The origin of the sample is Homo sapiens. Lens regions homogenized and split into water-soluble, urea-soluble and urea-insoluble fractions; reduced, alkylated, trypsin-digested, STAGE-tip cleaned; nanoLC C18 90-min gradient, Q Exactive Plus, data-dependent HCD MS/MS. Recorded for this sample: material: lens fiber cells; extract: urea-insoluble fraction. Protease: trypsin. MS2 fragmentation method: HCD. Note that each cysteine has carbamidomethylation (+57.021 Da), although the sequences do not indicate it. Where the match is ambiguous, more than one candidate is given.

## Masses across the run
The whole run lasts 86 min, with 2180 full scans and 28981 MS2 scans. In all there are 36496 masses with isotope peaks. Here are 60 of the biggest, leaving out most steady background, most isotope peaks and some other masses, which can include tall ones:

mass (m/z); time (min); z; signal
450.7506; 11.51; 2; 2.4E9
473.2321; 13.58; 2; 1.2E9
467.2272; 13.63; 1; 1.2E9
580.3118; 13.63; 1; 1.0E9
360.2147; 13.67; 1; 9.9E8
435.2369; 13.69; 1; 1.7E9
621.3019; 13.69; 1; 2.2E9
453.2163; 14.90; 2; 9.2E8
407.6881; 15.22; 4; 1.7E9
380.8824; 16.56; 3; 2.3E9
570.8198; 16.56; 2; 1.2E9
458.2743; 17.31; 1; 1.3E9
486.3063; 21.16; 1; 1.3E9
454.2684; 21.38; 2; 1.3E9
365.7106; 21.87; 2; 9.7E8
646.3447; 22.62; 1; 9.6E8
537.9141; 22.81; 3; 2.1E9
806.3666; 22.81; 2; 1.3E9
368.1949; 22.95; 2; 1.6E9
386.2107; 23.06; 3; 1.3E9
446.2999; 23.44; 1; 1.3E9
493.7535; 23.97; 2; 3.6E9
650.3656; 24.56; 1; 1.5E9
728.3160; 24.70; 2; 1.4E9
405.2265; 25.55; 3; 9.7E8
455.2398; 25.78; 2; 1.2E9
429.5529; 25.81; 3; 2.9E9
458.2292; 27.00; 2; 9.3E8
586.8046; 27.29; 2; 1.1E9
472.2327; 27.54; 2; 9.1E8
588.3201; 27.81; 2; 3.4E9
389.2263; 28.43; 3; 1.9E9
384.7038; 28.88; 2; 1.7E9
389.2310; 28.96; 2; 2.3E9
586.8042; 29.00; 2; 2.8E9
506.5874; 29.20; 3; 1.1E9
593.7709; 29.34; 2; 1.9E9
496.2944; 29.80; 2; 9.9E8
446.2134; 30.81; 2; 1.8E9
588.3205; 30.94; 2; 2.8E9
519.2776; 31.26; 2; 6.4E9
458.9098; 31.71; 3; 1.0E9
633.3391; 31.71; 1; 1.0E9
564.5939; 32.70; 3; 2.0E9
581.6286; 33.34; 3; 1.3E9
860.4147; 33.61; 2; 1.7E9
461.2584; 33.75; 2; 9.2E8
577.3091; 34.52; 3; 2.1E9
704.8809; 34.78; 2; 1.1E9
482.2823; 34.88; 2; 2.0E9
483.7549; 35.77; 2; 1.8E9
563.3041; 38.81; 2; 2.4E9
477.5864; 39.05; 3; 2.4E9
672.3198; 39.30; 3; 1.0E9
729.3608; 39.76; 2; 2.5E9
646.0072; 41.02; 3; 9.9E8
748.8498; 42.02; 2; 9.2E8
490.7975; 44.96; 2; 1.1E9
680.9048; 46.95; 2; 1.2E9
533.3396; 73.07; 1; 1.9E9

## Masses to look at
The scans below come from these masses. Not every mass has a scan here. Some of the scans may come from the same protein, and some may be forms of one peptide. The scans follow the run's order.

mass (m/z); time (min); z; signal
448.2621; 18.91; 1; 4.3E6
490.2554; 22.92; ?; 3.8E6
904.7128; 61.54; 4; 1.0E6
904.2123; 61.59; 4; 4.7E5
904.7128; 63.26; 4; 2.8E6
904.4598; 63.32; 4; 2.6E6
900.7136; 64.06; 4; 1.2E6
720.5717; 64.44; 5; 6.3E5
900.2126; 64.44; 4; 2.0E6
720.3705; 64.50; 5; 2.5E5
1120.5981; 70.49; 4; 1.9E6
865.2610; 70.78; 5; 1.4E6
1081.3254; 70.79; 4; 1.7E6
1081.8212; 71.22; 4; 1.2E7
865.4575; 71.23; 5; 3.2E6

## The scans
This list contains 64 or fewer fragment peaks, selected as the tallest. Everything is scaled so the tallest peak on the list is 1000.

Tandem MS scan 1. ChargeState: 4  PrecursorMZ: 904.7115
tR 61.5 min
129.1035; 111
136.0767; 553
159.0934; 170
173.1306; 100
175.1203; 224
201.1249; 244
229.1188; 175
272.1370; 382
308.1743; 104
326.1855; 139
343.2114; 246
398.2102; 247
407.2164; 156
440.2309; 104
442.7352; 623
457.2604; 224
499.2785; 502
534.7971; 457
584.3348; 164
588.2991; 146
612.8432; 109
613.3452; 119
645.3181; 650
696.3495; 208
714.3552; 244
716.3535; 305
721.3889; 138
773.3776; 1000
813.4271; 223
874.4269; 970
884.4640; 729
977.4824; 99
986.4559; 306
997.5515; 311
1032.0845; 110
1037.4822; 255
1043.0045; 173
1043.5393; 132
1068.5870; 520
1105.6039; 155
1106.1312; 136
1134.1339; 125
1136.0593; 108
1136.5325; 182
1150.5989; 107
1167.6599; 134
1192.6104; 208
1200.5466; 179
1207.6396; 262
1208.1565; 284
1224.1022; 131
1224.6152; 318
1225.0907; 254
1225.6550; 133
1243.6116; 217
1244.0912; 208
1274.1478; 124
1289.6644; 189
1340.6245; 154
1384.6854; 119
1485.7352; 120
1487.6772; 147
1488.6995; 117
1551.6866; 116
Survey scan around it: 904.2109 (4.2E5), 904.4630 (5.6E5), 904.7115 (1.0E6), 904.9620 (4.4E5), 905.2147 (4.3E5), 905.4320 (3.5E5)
Top candidate: RN(deam)GQLGSVALAVGFSLALGHLFGM(ox)YYTGAGMNPAR isolated at M+2, 0.90
Peak assignments:
- y1+ +R, 175.1203
- y3+ +PA, 343.2114
- y4+ +N, 457.2604
- y5+ +M, 588.2991
- y6+ +G, 645.3181
- y7+ +A, 716.3535
- y8+ +G, 773.3776
- y9+ +T, 874.4269
- y10+ +Y, 1037.4822
- y11+ +Y, 1200.5466
- y14+ +FGM(ox), 1551.6866
- y23++, 1224.1022
- b2+ +RN(deam), 272.1370
- b7+, 714.3552
- b8+ +V, 813.4271
- b8++, 407.2164
- b9+ +A, 884.4640
- b9++, 442.7352
- b10+ +L, 997.5515
- b10++, 499.2785
- b11+ +A, 1068.5870
- b11++, 534.7971
- b12+ +V, 1167.6599
- b12++, 584.3348
- b13++ +G, 612.8432
- b21++, 1032.0845
- b22++ +F, 1105.6039
- b23++ +G, 1134.1339
- b24++ +M(ox), 1207.6396
- y3-NH3+, 326.1855
- y4-NH3+, 440.2309
- y14-CH4SO+, 1487.6772
- y29-NH3++, 1485.7352
- b7-H2O+, 696.3495
- b8-H2O++, 398.2102
- b15-NH3++, 721.3889
- internal-SL-CO, 173.1306
- internal-SL, 201.1249
- internal-LGH, 308.1743
- imm Y, 136.0767
- b13++ isotope, 613.3452

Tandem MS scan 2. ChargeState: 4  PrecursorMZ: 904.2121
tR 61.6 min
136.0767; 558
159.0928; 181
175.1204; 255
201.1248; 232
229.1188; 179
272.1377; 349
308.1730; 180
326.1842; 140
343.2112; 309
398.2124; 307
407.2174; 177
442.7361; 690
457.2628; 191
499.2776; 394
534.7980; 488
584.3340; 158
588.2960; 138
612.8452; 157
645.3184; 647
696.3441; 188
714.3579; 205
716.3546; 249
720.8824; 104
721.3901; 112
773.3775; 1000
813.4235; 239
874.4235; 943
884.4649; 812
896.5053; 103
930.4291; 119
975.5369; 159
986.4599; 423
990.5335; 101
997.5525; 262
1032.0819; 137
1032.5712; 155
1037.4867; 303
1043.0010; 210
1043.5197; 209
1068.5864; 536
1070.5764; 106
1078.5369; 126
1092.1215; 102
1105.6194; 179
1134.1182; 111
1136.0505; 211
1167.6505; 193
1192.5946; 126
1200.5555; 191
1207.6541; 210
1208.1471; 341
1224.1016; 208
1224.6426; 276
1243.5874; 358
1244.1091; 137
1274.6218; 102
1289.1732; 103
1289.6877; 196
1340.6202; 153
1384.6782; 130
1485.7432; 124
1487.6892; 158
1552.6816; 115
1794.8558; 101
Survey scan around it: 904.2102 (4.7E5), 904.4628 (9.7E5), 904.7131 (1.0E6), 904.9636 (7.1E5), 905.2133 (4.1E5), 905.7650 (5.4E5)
Top candidate: RN(deam)GQLGSVALAVGFSLALGHLFGM(ox)YYTGAGMNPAR, 0.98
Peak assignments:
- y1+ +R, 175.1204
- y3+ +PA, 343.2112
- y5+ +MN, 588.2960
- y6+ +G, 645.3184
- y7+ +A, 716.3546
- y8+ +G, 773.3775
- y9+ +T, 874.4235
- y10+ +Y, 1037.4867
- y11+ +Y, 1200.5555
- y18++, 986.4599
- y20++ +LA, 1078.5369
- y23++ +GFS, 1224.1016
- b2+ +RN(deam), 272.1377
- b7+, 714.3579
- b8+ +V, 813.4235
- b8++, 407.2174
- b9+ +A, 884.4649
- b9++, 442.7361
- b10+ +L, 997.5525
- b10++, 499.2776
- b11+ +A, 1068.5864
- b11++, 534.7980
- b12+ +V, 1167.6505
- b12++, 584.3340
- b13++ +G, 612.8452
- b20++, 975.5369
- b21++ +L, 1032.0819
- b22++ +F, 1105.6194
- b23++ +G, 1134.1182
- b24++ +M(ox), 1207.6541
- b25++ +Y, 1289.1732
- y3-NH3+, 326.1842
- y13-CH4SO+, 1340.6202
- y14-CH4SO+, 1487.6892
- y17-CH4SO+, 1794.8558
- y29-NH3++, 1485.7432
- b7-H2O+, 696.3441
- b8-H2O++, 398.2124
- b15-H2O++, 720.8824
- internal-SL, 201.1248
- internal-LGH, 308.1730
- imm Y, 136.0767
- b15-H2O++ isotope, 721.3901
- b24++ isotope, 1208.1471

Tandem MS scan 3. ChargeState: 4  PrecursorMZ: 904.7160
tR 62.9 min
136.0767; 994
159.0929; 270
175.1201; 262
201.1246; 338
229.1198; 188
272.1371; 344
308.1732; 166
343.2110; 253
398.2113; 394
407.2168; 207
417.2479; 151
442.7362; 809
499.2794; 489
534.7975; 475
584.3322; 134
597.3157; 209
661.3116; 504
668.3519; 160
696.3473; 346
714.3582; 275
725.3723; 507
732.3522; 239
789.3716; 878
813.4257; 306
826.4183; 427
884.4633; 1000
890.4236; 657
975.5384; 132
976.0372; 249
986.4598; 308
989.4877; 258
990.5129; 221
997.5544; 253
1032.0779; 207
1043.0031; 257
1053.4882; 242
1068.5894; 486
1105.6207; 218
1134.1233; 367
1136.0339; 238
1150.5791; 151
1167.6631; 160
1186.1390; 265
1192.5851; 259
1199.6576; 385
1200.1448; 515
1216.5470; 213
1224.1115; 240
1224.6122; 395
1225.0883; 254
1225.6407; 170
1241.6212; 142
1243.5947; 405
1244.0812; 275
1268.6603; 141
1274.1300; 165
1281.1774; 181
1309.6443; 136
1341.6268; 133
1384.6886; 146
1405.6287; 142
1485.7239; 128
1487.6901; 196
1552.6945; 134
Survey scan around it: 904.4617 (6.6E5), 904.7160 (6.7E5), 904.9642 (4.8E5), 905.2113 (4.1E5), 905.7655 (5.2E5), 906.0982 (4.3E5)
Top candidate: RN(deam)GQLGSVALAVGFSLALGHLFGMYYTGAGM(ox)NPAR isolated at M+2, 0.90
Peak assignments:
- y1+ +R, 175.1201
- y3+ +PA, 343.2110
- y6+ +GM(ox)N, 661.3116
- y7+ +A, 732.3522
- y8+ +G, 789.3716
- y9+ +T, 890.4236
- y10+ +Y, 1053.4882
- y11+ +Y, 1216.5470
- y18++, 986.4598
- b2+ +RN(deam), 272.1371
- b7+, 714.3582
- b8+ +V, 813.4257
- b8++, 407.2168
- b9+ +A, 884.4633
- b9++, 442.7362
- b10+ +L, 997.5544
- b10++, 499.2794
- b11+ +A, 1068.5894
- b11++, 534.7975
- b12+ +V, 1167.6631
- b12++, 584.3322
- b20++, 975.5384
- b21++ +L, 1032.0779
- b22++ +F, 1105.6207
- b23++ +G, 1134.1233
- b24++ +M, 1199.6576
- b25++ +Y, 1281.1774
- y6-CH4SO+, 597.3157
- y7-CH4SO+, 668.3519
- y8-CH4SO+, 725.3723
- y9-CH4SO+, 826.4183
- y10-CH4SO+, 989.4877
- y14-CH4SO+, 1487.6901
- b7-H2O+, 696.3473
- b8-H2O++, 398.2113
- internal-SL, 201.1246
- internal-LGH, 308.1732
- imm Y, 136.0767
- b20++ isotope, 976.0372

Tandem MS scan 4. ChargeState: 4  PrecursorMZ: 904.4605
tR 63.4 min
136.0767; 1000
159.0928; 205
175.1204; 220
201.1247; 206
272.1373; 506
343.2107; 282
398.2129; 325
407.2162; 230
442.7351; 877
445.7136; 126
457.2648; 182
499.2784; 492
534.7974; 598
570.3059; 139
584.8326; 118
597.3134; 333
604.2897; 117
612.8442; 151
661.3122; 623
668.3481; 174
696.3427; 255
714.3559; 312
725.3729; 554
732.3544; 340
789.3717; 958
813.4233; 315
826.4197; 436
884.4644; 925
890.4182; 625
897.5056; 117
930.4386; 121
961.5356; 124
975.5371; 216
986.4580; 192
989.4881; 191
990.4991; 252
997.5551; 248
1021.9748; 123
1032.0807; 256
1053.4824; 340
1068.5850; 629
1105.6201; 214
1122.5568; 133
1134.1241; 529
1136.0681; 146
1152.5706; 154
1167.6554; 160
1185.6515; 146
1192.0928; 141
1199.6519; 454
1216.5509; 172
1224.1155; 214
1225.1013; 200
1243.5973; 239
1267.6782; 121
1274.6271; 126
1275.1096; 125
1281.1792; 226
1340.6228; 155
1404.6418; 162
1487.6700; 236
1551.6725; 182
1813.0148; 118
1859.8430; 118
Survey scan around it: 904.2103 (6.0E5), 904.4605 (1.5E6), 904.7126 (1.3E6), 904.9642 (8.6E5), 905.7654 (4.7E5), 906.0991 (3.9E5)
Top candidate: RNGQ(deam)LGSVALAVGFSLALGHLFGMYYTGAGM(ox)NPAR isolated at M+1, 0.90
Peak assignments:
- y1+ +R, 175.1204
- y3+ +PA, 343.2107
- y5+ +M(ox)N, 604.2897
- y6+ +G, 661.3122
- y7+ +A, 732.3544
- y8+ +G, 789.3717
- y9+ +T, 890.4182
- y9++, 445.7136
- y10+ +Y, 1053.4824
- y11+ +Y, 1216.5509
- y14+ +FGM, 1551.6725
- y18++, 986.4580
- b5+, 570.3059
- b7+ +GS, 714.3559
- b8+ +V, 813.4233
- b8++, 407.2162
- b9+ +A, 884.4644
- b9++, 442.7351
- b10+ +L, 997.5551
- b10++, 499.2784
- b11+ +A, 1068.5850
- b11++, 534.7974
- b12+ +V, 1167.6554
- b13++ +G, 612.8442
- b19+, 1813.0148
- b20++ +H, 975.5371
- b21++ +L, 1032.0807
- b22++ +F, 1105.6201
- b23++ +G, 1134.1241
- b24++ +M, 1199.6519
- b25++ +Y, 1281.1792
- y6-CH4SO+, 597.3134
- y7-CH4SO+, 668.3481
- y8-CH4SO+, 725.3729
- y9-CH4SO+, 826.4197
- y10-CH4SO+, 989.4881
- b7-H2O+, 696.3427
- b8-H2O++, 398.2129
- internal-SL, 201.1247
- imm Y, 136.0767
- y10-CH4SO+ isotope, 990.4991

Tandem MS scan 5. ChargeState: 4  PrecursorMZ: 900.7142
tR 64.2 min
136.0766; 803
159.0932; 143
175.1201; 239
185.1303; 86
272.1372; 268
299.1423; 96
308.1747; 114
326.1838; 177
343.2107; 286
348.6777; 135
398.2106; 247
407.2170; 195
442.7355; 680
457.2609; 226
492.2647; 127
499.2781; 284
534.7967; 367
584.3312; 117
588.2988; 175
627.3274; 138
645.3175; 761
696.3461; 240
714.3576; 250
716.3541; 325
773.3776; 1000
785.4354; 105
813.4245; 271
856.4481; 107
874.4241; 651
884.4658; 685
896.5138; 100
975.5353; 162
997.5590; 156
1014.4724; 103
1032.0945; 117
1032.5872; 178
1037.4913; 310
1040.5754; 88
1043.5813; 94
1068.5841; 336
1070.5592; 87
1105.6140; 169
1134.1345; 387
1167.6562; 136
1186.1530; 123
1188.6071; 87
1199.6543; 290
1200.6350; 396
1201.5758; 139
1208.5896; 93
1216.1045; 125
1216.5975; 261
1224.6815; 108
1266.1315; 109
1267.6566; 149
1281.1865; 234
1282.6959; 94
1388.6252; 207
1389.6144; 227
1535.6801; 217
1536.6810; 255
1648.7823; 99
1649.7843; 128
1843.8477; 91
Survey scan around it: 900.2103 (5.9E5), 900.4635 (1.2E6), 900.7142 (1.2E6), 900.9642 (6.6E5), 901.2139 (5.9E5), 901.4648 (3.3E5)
Top candidate: RN(deam)GQLGSVALAVGFSLALGHLFGMYYTGAGMNPAR isolated at M+2, 0.90
Peak assignments:
- y1+ +R, 175.1201
- y3+ +PA, 343.2107
- y4+ +N, 457.2609
- y5+ +M, 588.2988
- y6+ +G, 645.3175
- y7+ +A, 716.3541
- y8+ +G, 773.3776
- y9+ +T, 874.4241
- y10+ +Y, 1037.4913
- y13+ +GMY, 1388.6252
- y14+ +F, 1535.6801
- y15+ +L, 1648.7823
- y23++, 1216.1045
- b2+ +RN(deam), 272.1372
- b6+, 627.3274
- b7+ +S, 714.3576
- b8+ +V, 813.4245
- b8++, 407.2170
- b9+ +A, 884.4658
- b9++, 442.7355
- b10+ +L, 997.5590
- b10++, 499.2781
- b11+ +A, 1068.5841
- b11++, 534.7967
- b12+ +V, 1167.6562
- b12++, 584.3312
- b13+ +G, 1224.6815
- b20++, 975.5353
- b22++ +LF, 1105.6140
- b23++ +G, 1134.1345
- b24++ +M, 1199.6543
- b25++ +Y, 1281.1865
- y3-NH3+, 326.1838
- b7-H2O+, 696.3461
- b7-H2O++, 348.6777
- b8-H2O++, 398.2106
- a8+, 785.4354
- internal-AL, 185.1303
- internal-LGH, 308.1747
- imm Y, 136.0766
- y23++ isotope, 1216.5975
- y14+ isotope, 1536.6810
- y15+ isotope, 1649.7843

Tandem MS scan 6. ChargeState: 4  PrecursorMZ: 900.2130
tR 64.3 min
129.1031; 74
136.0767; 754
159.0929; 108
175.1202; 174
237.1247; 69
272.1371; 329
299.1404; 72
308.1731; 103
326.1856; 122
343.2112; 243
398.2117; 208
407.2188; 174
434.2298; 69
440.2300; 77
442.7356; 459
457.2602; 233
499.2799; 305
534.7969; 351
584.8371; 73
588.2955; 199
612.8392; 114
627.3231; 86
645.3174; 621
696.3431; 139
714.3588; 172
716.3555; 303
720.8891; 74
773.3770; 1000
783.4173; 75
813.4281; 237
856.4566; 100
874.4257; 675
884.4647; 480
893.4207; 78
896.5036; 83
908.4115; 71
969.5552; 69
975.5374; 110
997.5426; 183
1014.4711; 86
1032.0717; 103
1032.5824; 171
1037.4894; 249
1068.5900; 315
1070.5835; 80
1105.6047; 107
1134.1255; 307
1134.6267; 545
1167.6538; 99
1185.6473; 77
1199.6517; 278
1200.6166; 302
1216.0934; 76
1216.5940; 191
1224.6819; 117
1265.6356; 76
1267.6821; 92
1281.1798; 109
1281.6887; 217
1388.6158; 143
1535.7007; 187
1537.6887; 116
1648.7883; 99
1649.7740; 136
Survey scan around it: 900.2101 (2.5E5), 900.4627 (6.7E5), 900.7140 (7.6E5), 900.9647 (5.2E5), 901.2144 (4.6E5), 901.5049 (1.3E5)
Against scan 2, the neutral mass is about 16.00 Da lighter. Shared peaks include that scan's y1+, y3+, y5+, y6+, y7+, y8+, y9+ and y10+. Shifted by that mass, divided by the ion's charge: scan 2's b24++ to 1199.6517, b25++ to 1281.1798, y23++ to 1216.0934.
Top candidate: RN(deam)GQLGSVALAVGFSLALGHLFGMYYTGAGMNPAR, 0.98
Peak assignments:
- y1+ +R, 175.1202
- y3+ +PA, 343.2112
- y4+ +N, 457.2602
- y5+ +M, 588.2955
- y6+ +G, 645.3174
- y7+ +A, 716.3555
- y8+ +G, 773.3770
- y9+ +T, 874.4257
- y10+ +Y, 1037.4894
- y13+ +GMY, 1388.6158
- y14+ +F, 1535.7007
- y15+ +L, 1648.7883
- y16++ +H, 893.4207
- y23++, 1216.0934
- y24++ +V, 1265.6356
- b2+ +RN(deam), 272.1371
- b6+, 627.3231
- b7+ +S, 714.3588
- b8+ +V, 813.4281
- b8++, 407.2188
- b9+ +A, 884.4647
- b9++, 442.7356
- b10+ +L, 997.5426
- b10++, 499.2799
- b11+ +A, 1068.5900
- b11++, 534.7969
- b12+ +V, 1167.6538
- b13+ +G, 1224.6819
- b13++, 612.8392
- b20++, 975.5374
- b21++ +L, 1032.0717
- b22++ +F, 1105.6047
- b23++ +G, 1134.1255
- b24++ +M, 1199.6517
- b25++ +Y, 1281.1798
- y3-NH3+, 326.1856
- y4-NH3+, 440.2300
- b7-H2O+, 696.3431
- b8-H2O++, 398.2117
- b15-H2O++, 720.8891
- a10+, 969.5552
- internal-LGH, 308.1731
- imm Y, 136.0767
- b21++ isotope, 1032.5824
- b23++ isotope, 1134.6267
- y23++ isotope, 1216.5940
- b25++ isotope, 1281.6887

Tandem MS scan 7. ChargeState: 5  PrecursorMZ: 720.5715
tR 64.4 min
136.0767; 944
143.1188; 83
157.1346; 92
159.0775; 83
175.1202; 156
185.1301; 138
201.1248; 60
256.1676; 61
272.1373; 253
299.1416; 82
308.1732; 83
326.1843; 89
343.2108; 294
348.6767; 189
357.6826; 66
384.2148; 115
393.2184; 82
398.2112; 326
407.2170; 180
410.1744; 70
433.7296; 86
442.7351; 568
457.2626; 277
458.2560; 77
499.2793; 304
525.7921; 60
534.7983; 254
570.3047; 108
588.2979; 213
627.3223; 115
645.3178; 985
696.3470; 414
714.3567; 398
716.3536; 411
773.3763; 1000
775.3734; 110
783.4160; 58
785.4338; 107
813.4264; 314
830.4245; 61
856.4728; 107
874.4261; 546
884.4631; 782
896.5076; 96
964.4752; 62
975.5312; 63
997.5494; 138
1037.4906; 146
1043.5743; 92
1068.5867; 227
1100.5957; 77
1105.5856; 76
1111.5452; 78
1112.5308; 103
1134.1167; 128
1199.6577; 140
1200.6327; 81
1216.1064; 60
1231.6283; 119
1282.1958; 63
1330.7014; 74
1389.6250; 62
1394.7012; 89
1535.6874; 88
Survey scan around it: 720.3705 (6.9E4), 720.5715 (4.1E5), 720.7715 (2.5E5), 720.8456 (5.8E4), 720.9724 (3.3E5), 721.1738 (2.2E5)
Top candidate: RNGQ(deam)LGSVALAVGFSLALGHLFGMYYTGAGMNPAR isolated at M+1, 0.90
Peak assignments:
- y1+ +R, 175.1202
- y3+ +PA, 343.2108
- y5+ +MN, 588.2979
- y6+ +G, 645.3178
- y7+ +A, 716.3536
- y8+ +G, 773.3763
- y9+ +T, 874.4261
- y10+ +Y, 1037.4906
- y14+, 1535.6874
- y23++, 1216.1064
- b5+, 570.3047
- b6+ +G, 627.3223
- b7+ +S, 714.3567
- b7++, 357.6826
- b8+ +V, 813.4264
- b8++, 407.2170
- b9+ +A, 884.4631
- b9++, 442.7351
- b10+ +L, 997.5494
- b10++, 499.2793
- b11+ +A, 1068.5867
- b11++, 534.7983
- b20++, 975.5312
- b23++ +LFG, 1134.1167
- y3-NH3+, 326.1843
- b7-H2O+, 696.3470
- b7-H2O++, 348.6767
- b8-H2O++, 398.2112
- b9-H2O++, 433.7296
- b11-H2O++, 525.7921
- a8+, 785.4338
- a9+, 856.4728
- internal-AL-CO, 157.1346
- internal-TG, 159.0775
- internal-AL, 185.1301
- internal-SL, 201.1248
- internal-ALA, 256.1676
- internal-LGH, 308.1732
- imm Y, 136.0767

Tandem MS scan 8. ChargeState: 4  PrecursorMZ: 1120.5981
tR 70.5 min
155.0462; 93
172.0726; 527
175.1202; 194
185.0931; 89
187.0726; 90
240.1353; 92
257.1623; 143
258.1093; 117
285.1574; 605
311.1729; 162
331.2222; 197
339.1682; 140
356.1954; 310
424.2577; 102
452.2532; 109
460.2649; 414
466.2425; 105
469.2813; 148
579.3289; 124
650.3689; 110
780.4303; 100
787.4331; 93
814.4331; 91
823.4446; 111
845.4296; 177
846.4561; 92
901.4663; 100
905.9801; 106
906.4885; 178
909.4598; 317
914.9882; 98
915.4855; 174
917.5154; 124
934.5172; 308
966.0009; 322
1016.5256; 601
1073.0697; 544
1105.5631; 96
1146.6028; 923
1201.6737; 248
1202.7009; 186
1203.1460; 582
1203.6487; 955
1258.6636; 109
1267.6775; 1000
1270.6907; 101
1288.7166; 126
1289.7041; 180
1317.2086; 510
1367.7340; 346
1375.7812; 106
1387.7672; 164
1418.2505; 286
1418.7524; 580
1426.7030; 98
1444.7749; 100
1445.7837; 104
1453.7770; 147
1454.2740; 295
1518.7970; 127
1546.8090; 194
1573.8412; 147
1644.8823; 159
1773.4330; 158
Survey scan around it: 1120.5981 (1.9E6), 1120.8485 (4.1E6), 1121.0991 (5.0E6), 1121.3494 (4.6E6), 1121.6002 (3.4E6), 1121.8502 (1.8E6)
Top candidate: GNLALNTLHPAVSVGQ(deam)ATTVEIFLTLQFVLCIFATYDERR, 0.85; other, 0.15
Peak assignments:
- y1+ +R, 175.1202
- y2+ +R, 331.2222
- y3+ +E, 460.2649
- y13++, 845.4296
- y14++ +Q, 909.4598
- y15++ +L, 966.0009
- y16++ +T, 1016.5256
- y17++ +L, 1073.0697
- y18++ +F, 1146.6028
- y19++ +I, 1203.1460
- y20++ +E, 1267.6775
- y21++ +V, 1317.2086
- y22++ +T, 1367.7340
- y23++ +T, 1418.2505
- y24++ +A, 1453.7770
- y26++ +GQ(deam), 1546.8090
- y31++, 1773.4330
- b2+ +GN, 172.0726
- b3+ +L, 285.1574
- b4+ +A, 356.1954
- b5+ +L, 469.2813
- b9+, 934.5172
- b12+ +PAV, 1201.6737
- b13+ +S, 1288.7166
- b14+ +V, 1387.7672
- b16+ +GQ(deam), 1573.8412
- b16++, 787.4331
- b17+ +A, 1644.8823
- y20-H2O++, 1258.6636
- b2-NH3+, 155.0462
- b4-NH3+, 339.1682
- b5-NH3+, 452.2532
- b8-NH3+, 780.4303
- b13-H2O+, 1270.6907
- b17-NH3++, 814.4331
- b19-H2O++, 914.9882
- b19-NH3++, 915.4855
- a3+, 257.1623
- internal-GQ(deam), 187.0726
- internal-GQ(deam)A, 258.1093
- internal-NTLH, 466.2425
- y19++ isotope, 1203.6487
- y23++ isotope, 1418.7524
- y24++ isotope, 1454.2740

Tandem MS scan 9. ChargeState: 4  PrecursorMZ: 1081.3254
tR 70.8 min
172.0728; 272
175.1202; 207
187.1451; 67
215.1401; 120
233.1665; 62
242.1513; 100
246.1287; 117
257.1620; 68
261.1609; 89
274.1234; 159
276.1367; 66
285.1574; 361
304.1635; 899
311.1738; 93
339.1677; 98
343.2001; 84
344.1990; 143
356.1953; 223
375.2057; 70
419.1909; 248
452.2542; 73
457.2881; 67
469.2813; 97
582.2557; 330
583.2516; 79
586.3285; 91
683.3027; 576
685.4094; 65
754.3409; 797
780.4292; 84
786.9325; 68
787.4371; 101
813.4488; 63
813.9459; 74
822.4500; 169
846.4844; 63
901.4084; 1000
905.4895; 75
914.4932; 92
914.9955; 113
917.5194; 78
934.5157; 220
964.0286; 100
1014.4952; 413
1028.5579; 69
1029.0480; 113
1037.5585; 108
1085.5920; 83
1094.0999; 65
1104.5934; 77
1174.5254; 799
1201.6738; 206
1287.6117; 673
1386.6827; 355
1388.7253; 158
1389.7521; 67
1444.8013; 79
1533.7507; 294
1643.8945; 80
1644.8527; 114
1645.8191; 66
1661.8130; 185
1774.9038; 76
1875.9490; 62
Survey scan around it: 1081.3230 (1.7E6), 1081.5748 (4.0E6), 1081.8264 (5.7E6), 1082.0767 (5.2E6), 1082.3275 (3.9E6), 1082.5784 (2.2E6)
Compared with scan 8, the neutral mass is about 157.09 Da lighter. The peaks in common include scan 8's b2+, b3+, b4+, b5+, b9+, b12+ and y1+.
Top candidate: GNLALNTLHPAVSVGQATTVEIFLTLQFVLCIFATYDER, 0.99
Peak assignments:
- y1+ +R, 175.1202
- y2+ +E, 304.1635
- y3+ +D, 419.1909
- y4+ +Y, 582.2557
- y5+ +T, 683.3027
- y6+ +A, 754.3409
- y7+ +F, 901.4084
- y8+ +I, 1014.4952
- y9+ +C, 1174.5254
- y10+ +L, 1287.6117
- y11+ +V, 1386.6827
- y12+ +F, 1533.7507
- y13+ +Q, 1661.8130
- y14+ +L, 1774.9038
- y15+ +T, 1875.9490
- b2+ +GN, 172.0728
- b3+ +L, 285.1574
- b4+ +A, 356.1953
- b5+ +L, 469.2813
- b9+, 934.5157
- b12+ +PAV, 1201.6738
- b15+ +SVG, 1444.8013
- b16++ +Q, 786.9325
- b17+ +A, 1643.8945
- b17++, 822.4500
- b21++, 1037.5585
- b22++ +I, 1094.0999
- b4-NH3+, 339.1677
- b5-NH3+, 452.2542
- b8-NH3+, 780.4292
- b17-H2O++, 813.4488
- b17-NH3++, 813.9459
- b19-H2O++, 914.4932
- b19-NH3++, 914.9955
- b20-H2O++, 964.0286
- b21-H2O++, 1028.5579
- b21-NH3++, 1029.0480
- a3+, 257.1620
- internal-TL-CO, 187.1451
- internal-TL, 215.1401
- internal-IF-CO, 233.1665
- internal-LQ, 242.1513
- internal-LC-CO, 246.1287
- internal-IF, 261.1609
- internal-LC, 274.1234
- internal-QF, 276.1367
- internal-TLQ, 343.2001
- internal-QFV, 375.2057
- b16++ isotope, 787.4371

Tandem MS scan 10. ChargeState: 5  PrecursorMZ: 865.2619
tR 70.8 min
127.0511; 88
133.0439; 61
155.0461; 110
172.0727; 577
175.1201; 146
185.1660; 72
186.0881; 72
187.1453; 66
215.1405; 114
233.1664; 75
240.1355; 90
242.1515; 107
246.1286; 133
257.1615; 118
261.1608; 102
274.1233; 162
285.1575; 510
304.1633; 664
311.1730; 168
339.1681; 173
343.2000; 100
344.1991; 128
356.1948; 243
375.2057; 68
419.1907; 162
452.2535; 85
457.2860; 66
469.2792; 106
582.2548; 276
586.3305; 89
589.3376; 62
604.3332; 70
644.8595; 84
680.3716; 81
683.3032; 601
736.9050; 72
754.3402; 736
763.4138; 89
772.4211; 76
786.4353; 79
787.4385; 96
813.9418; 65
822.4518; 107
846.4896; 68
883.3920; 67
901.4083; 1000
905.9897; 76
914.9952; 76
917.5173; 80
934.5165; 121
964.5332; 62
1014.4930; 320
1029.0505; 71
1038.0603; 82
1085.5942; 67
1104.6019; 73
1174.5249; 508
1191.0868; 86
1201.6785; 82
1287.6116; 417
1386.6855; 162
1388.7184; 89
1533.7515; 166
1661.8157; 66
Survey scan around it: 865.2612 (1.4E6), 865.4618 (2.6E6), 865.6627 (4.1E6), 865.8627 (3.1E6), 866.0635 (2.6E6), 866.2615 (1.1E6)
The same neutral mass as scan 9, at another charge and at about the same time. Shared peaks include that scan's y6+, y7+, y8+, y9+, y10+, y11+, y12+ and y13+.
Top candidate: GNLALNTLHPAVSVGQATTVEIFLTLQFVLCIFATYDER, 0.99
Peak assignments:
- y1+ +R, 175.1201
- y2+ +E, 304.1633
- y3+ +D, 419.1907
- y4+ +Y, 582.2548
- y5+ +T, 683.3032
- y6+ +A, 754.3402
- y7+ +F, 901.4083
- y8+ +I, 1014.4930
- y9+ +C, 1174.5249
- y10+ +L, 1287.6116
- y11+ +V, 1386.6855
- y12+ +F, 1533.7515
- y13+ +Q, 1661.8157
- b2+ +GN, 172.0727
- b3+ +L, 285.1575
- b4+ +A, 356.1948
- b5+ +L, 469.2792
- b9+, 934.5165
- b12+ +PAV, 1201.6785
- b13++ +S, 644.8595
- b17++, 822.4518
- y7-H2O+, 883.3920
- b2-NH3+, 155.0461
- b4-NH3+, 339.1681
- b5-NH3+, 452.2535
- b17-NH3++, 813.9418
- b19-NH3++, 914.9952
- b21-NH3++, 1029.0505
- a3+, 257.1615
- internal-GQ, 186.0881
- internal-TL-CO, 187.1453
- internal-TL, 215.1405
- internal-IF-CO, 233.1664
- internal-LQ, 242.1515
- internal-LC-CO, 246.1286
- internal-IF, 261.1608
- internal-LC, 274.1233
- internal-TLQ, 343.2000
- internal-QFV, 375.2057
- imm C(cam), 133.0439

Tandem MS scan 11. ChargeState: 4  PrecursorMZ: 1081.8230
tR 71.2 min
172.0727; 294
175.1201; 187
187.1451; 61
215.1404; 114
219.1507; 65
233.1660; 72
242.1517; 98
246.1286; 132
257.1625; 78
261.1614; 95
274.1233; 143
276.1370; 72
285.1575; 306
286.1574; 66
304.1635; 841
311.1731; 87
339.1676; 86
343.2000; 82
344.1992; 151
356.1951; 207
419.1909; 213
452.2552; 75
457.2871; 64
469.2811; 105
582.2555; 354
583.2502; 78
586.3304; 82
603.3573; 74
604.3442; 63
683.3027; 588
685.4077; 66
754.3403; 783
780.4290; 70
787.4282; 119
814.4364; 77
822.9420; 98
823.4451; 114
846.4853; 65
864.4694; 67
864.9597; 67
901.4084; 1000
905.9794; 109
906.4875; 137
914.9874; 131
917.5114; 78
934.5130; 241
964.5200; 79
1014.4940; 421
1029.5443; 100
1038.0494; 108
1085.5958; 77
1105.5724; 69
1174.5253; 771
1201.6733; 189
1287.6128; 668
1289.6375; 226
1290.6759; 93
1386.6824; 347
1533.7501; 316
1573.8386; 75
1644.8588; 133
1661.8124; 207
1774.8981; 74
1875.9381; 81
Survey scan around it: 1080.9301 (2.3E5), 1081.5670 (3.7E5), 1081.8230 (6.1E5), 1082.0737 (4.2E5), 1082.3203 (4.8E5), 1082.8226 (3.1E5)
Top candidate: GNLALNTLHPAVSVGQ(deam)ATTVEIFLTLQFVLCIFATYDER isolated at M+1, 0.90
Peak assignments:
- y1+ +R, 175.1201
- y2+ +E, 304.1635
- y3+ +D, 419.1909
- y4+ +Y, 582.2555
- y5+ +T, 683.3027
- y6+ +A, 754.3403
- y7+ +F, 901.4084
- y8+ +I, 1014.4940
- y9+ +C, 1174.5253
- y10+ +L, 1287.6128
- y11+ +V, 1386.6824
- y12+ +F, 1533.7501
- y13+ +Q, 1661.8124
- y14+ +L, 1774.8981
- y15+ +T, 1875.9381
- b2+ +GN, 172.0727
- b3+ +L, 285.1575
- b4+ +A, 356.1951
- b5+ +L, 469.2811
- b9+, 934.5130
- b12+ +PAV, 1201.6733
- b16+, 1573.8386
- b16++, 787.4282
- b17++ +A, 822.9420
- b21++, 1038.0494
- b4-NH3+, 339.1676
- b5-NH3+, 452.2552
- b8-NH3+, 780.4290
- b17-NH3++, 814.4364
- b18-H2O++, 864.4694
- b18-NH3++, 864.9597
- b19-H2O++, 914.9874
- b20-H2O++, 964.5200
- b21-NH3++, 1029.5443
- b22-H2O++, 1085.5958
- a3+, 257.1625
- internal-TL-CO, 187.1451
- internal-TL, 215.1404
- internal-IF-CO, 233.1660
- internal-LQ, 242.1517
- internal-LC-CO, 246.1286
- internal-IF, 261.1614
- internal-LC, 274.1233
- internal-QF, 276.1370
- internal-TLQ, 343.2000
- b17++ isotope, 823.4451

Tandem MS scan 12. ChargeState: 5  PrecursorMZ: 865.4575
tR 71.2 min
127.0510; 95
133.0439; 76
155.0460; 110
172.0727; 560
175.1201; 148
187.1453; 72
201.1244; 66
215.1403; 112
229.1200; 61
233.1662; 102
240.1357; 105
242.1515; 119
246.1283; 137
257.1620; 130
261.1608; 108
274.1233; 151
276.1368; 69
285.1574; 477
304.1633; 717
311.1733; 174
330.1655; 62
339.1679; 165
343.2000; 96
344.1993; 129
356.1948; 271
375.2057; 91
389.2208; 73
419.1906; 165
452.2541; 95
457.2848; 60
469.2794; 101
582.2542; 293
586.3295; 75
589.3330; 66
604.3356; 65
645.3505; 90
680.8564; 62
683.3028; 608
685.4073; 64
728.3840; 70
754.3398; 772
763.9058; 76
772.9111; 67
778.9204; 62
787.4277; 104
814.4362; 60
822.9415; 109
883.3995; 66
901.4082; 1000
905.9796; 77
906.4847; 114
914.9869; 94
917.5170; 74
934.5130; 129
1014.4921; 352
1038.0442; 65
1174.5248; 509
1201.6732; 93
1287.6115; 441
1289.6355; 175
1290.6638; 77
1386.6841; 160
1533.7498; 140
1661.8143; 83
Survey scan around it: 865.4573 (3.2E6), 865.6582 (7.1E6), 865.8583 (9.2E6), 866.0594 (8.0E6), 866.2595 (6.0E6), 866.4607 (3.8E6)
Against scan 10, the neutral mass is about 0.98 Da heavier. The peaks in common include that scan's y6+, y7+, y8+, y9+, y10+, y11+, y12+ and y13+. Moved by the same mass, divided by the ion's charge: that scan's b17++ to 822.9415.
Top candidate: GNLALNTLHPAVSVGQ(deam)ATTVEIFLTLQFVLCIFATYDER, 0.80; other, 0.20
Peak assignments:
- y1+ +R, 175.1201
- y2+ +E, 304.1633
- y3+ +D, 419.1906
- y4+ +Y, 582.2542
- y5+ +T, 683.3028
- y6+ +A, 754.3398
- y7+ +F, 901.4082
- y8+ +I, 1014.4921
- y9+ +C, 1174.5248
- y10+ +L, 1287.6115
- y11+ +V, 1386.6841
- y12+ +F, 1533.7498
- y13+ +Q, 1661.8143
- b2+ +GN, 172.0727
- b3+ +L, 285.1574
- b4+ +A, 356.1948
- b5+ +L, 469.2794
- b9+, 934.5130
- b12+ +PAV, 1201.6732
- b16++, 787.4277
- b17++ +A, 822.9415
- b21++, 1038.0442
- y7-H2O+, 883.3995
- b2-NH3+, 155.0460
- b4-NH3+, 339.1679
- b5-NH3+, 452.2541
- b17-NH3++, 814.4362
- b19-H2O++, 914.9869
- a3+, 257.1620
- internal-TL-CO, 187.1453
- internal-TV, 201.1244
- internal-TL, 215.1403
- internal-VE, 229.1200
- internal-IF-CO, 233.1662
- internal-LQ, 242.1515
- internal-LC-CO, 246.1283
- internal-IF, 261.1608
- internal-LC, 274.1233
- internal-QF, 276.1368
- internal-TVE, 330.1655
- internal-TLQ, 343.2000
- internal-QFV, 375.2057
- internal-LQF, 389.2208
- imm C(cam), 133.0439

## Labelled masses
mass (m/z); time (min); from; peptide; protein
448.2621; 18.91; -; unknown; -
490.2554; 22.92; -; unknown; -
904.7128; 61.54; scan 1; RN(deam)GQLGSVALAVGFSLALGHLFGM(ox)YYTGAGMNPAR isolated at M+2; MIP
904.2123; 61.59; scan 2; RN(deam)GQLGSVALAVGFSLALGHLFGM(ox)YYTGAGMNPAR; MIP
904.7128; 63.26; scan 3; RN(deam)GQLGSVALAVGFSLALGHLFGMYYTGAGM(ox)NPAR isolated at M+2; MIP
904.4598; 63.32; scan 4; RNGQ(deam)LGSVALAVGFSLALGHLFGMYYTGAGM(ox)NPAR isolated at M+1; MIP
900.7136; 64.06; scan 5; RN(deam)GQLGSVALAVGFSLALGHLFGMYYTGAGMNPAR isolated at M+2; MIP
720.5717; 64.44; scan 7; RNGQ(deam)LGSVALAVGFSLALGHLFGMYYTGAGMNPAR isolated at M+1; MIP
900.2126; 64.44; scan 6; RN(deam)GQLGSVALAVGFSLALGHLFGMYYTGAGMNPAR; MIP
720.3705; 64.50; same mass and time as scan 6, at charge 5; RN(deam)GQLGSVALAVGFSLALGHLFGMYYTGAGMNPAR; MIP
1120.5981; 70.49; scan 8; GNLALNTLHPAVSVGQ(deam)ATTVEIFLTLQFVLCIFATYDERR; MIP
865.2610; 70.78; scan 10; GNLALNTLHPAVSVGQATTVEIFLTLQFVLCIFATYDER; MIP
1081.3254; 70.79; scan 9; GNLALNTLHPAVSVGQATTVEIFLTLQFVLCIFATYDER; MIP
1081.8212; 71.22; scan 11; GNLALNTLHPAVSVGQ(deam)ATTVEIFLTLQFVLCIFATYDER isolated at M+1; MIP
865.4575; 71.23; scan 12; GNLALNTLHPAVSVGQ(deam)ATTVEIFLTLQFVLCIFATYDER (uncertain); MIP, if the peptide is right

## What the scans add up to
- Scans 1, 2, 3, 4, 5, 6, 7, 8, 9, 10 and 11: 3 peptides of Lens fiber major intrinsic protein (MIP, P30301). These scans cover residues 114-187 of its 263 residues. Scan 12 may belong here too.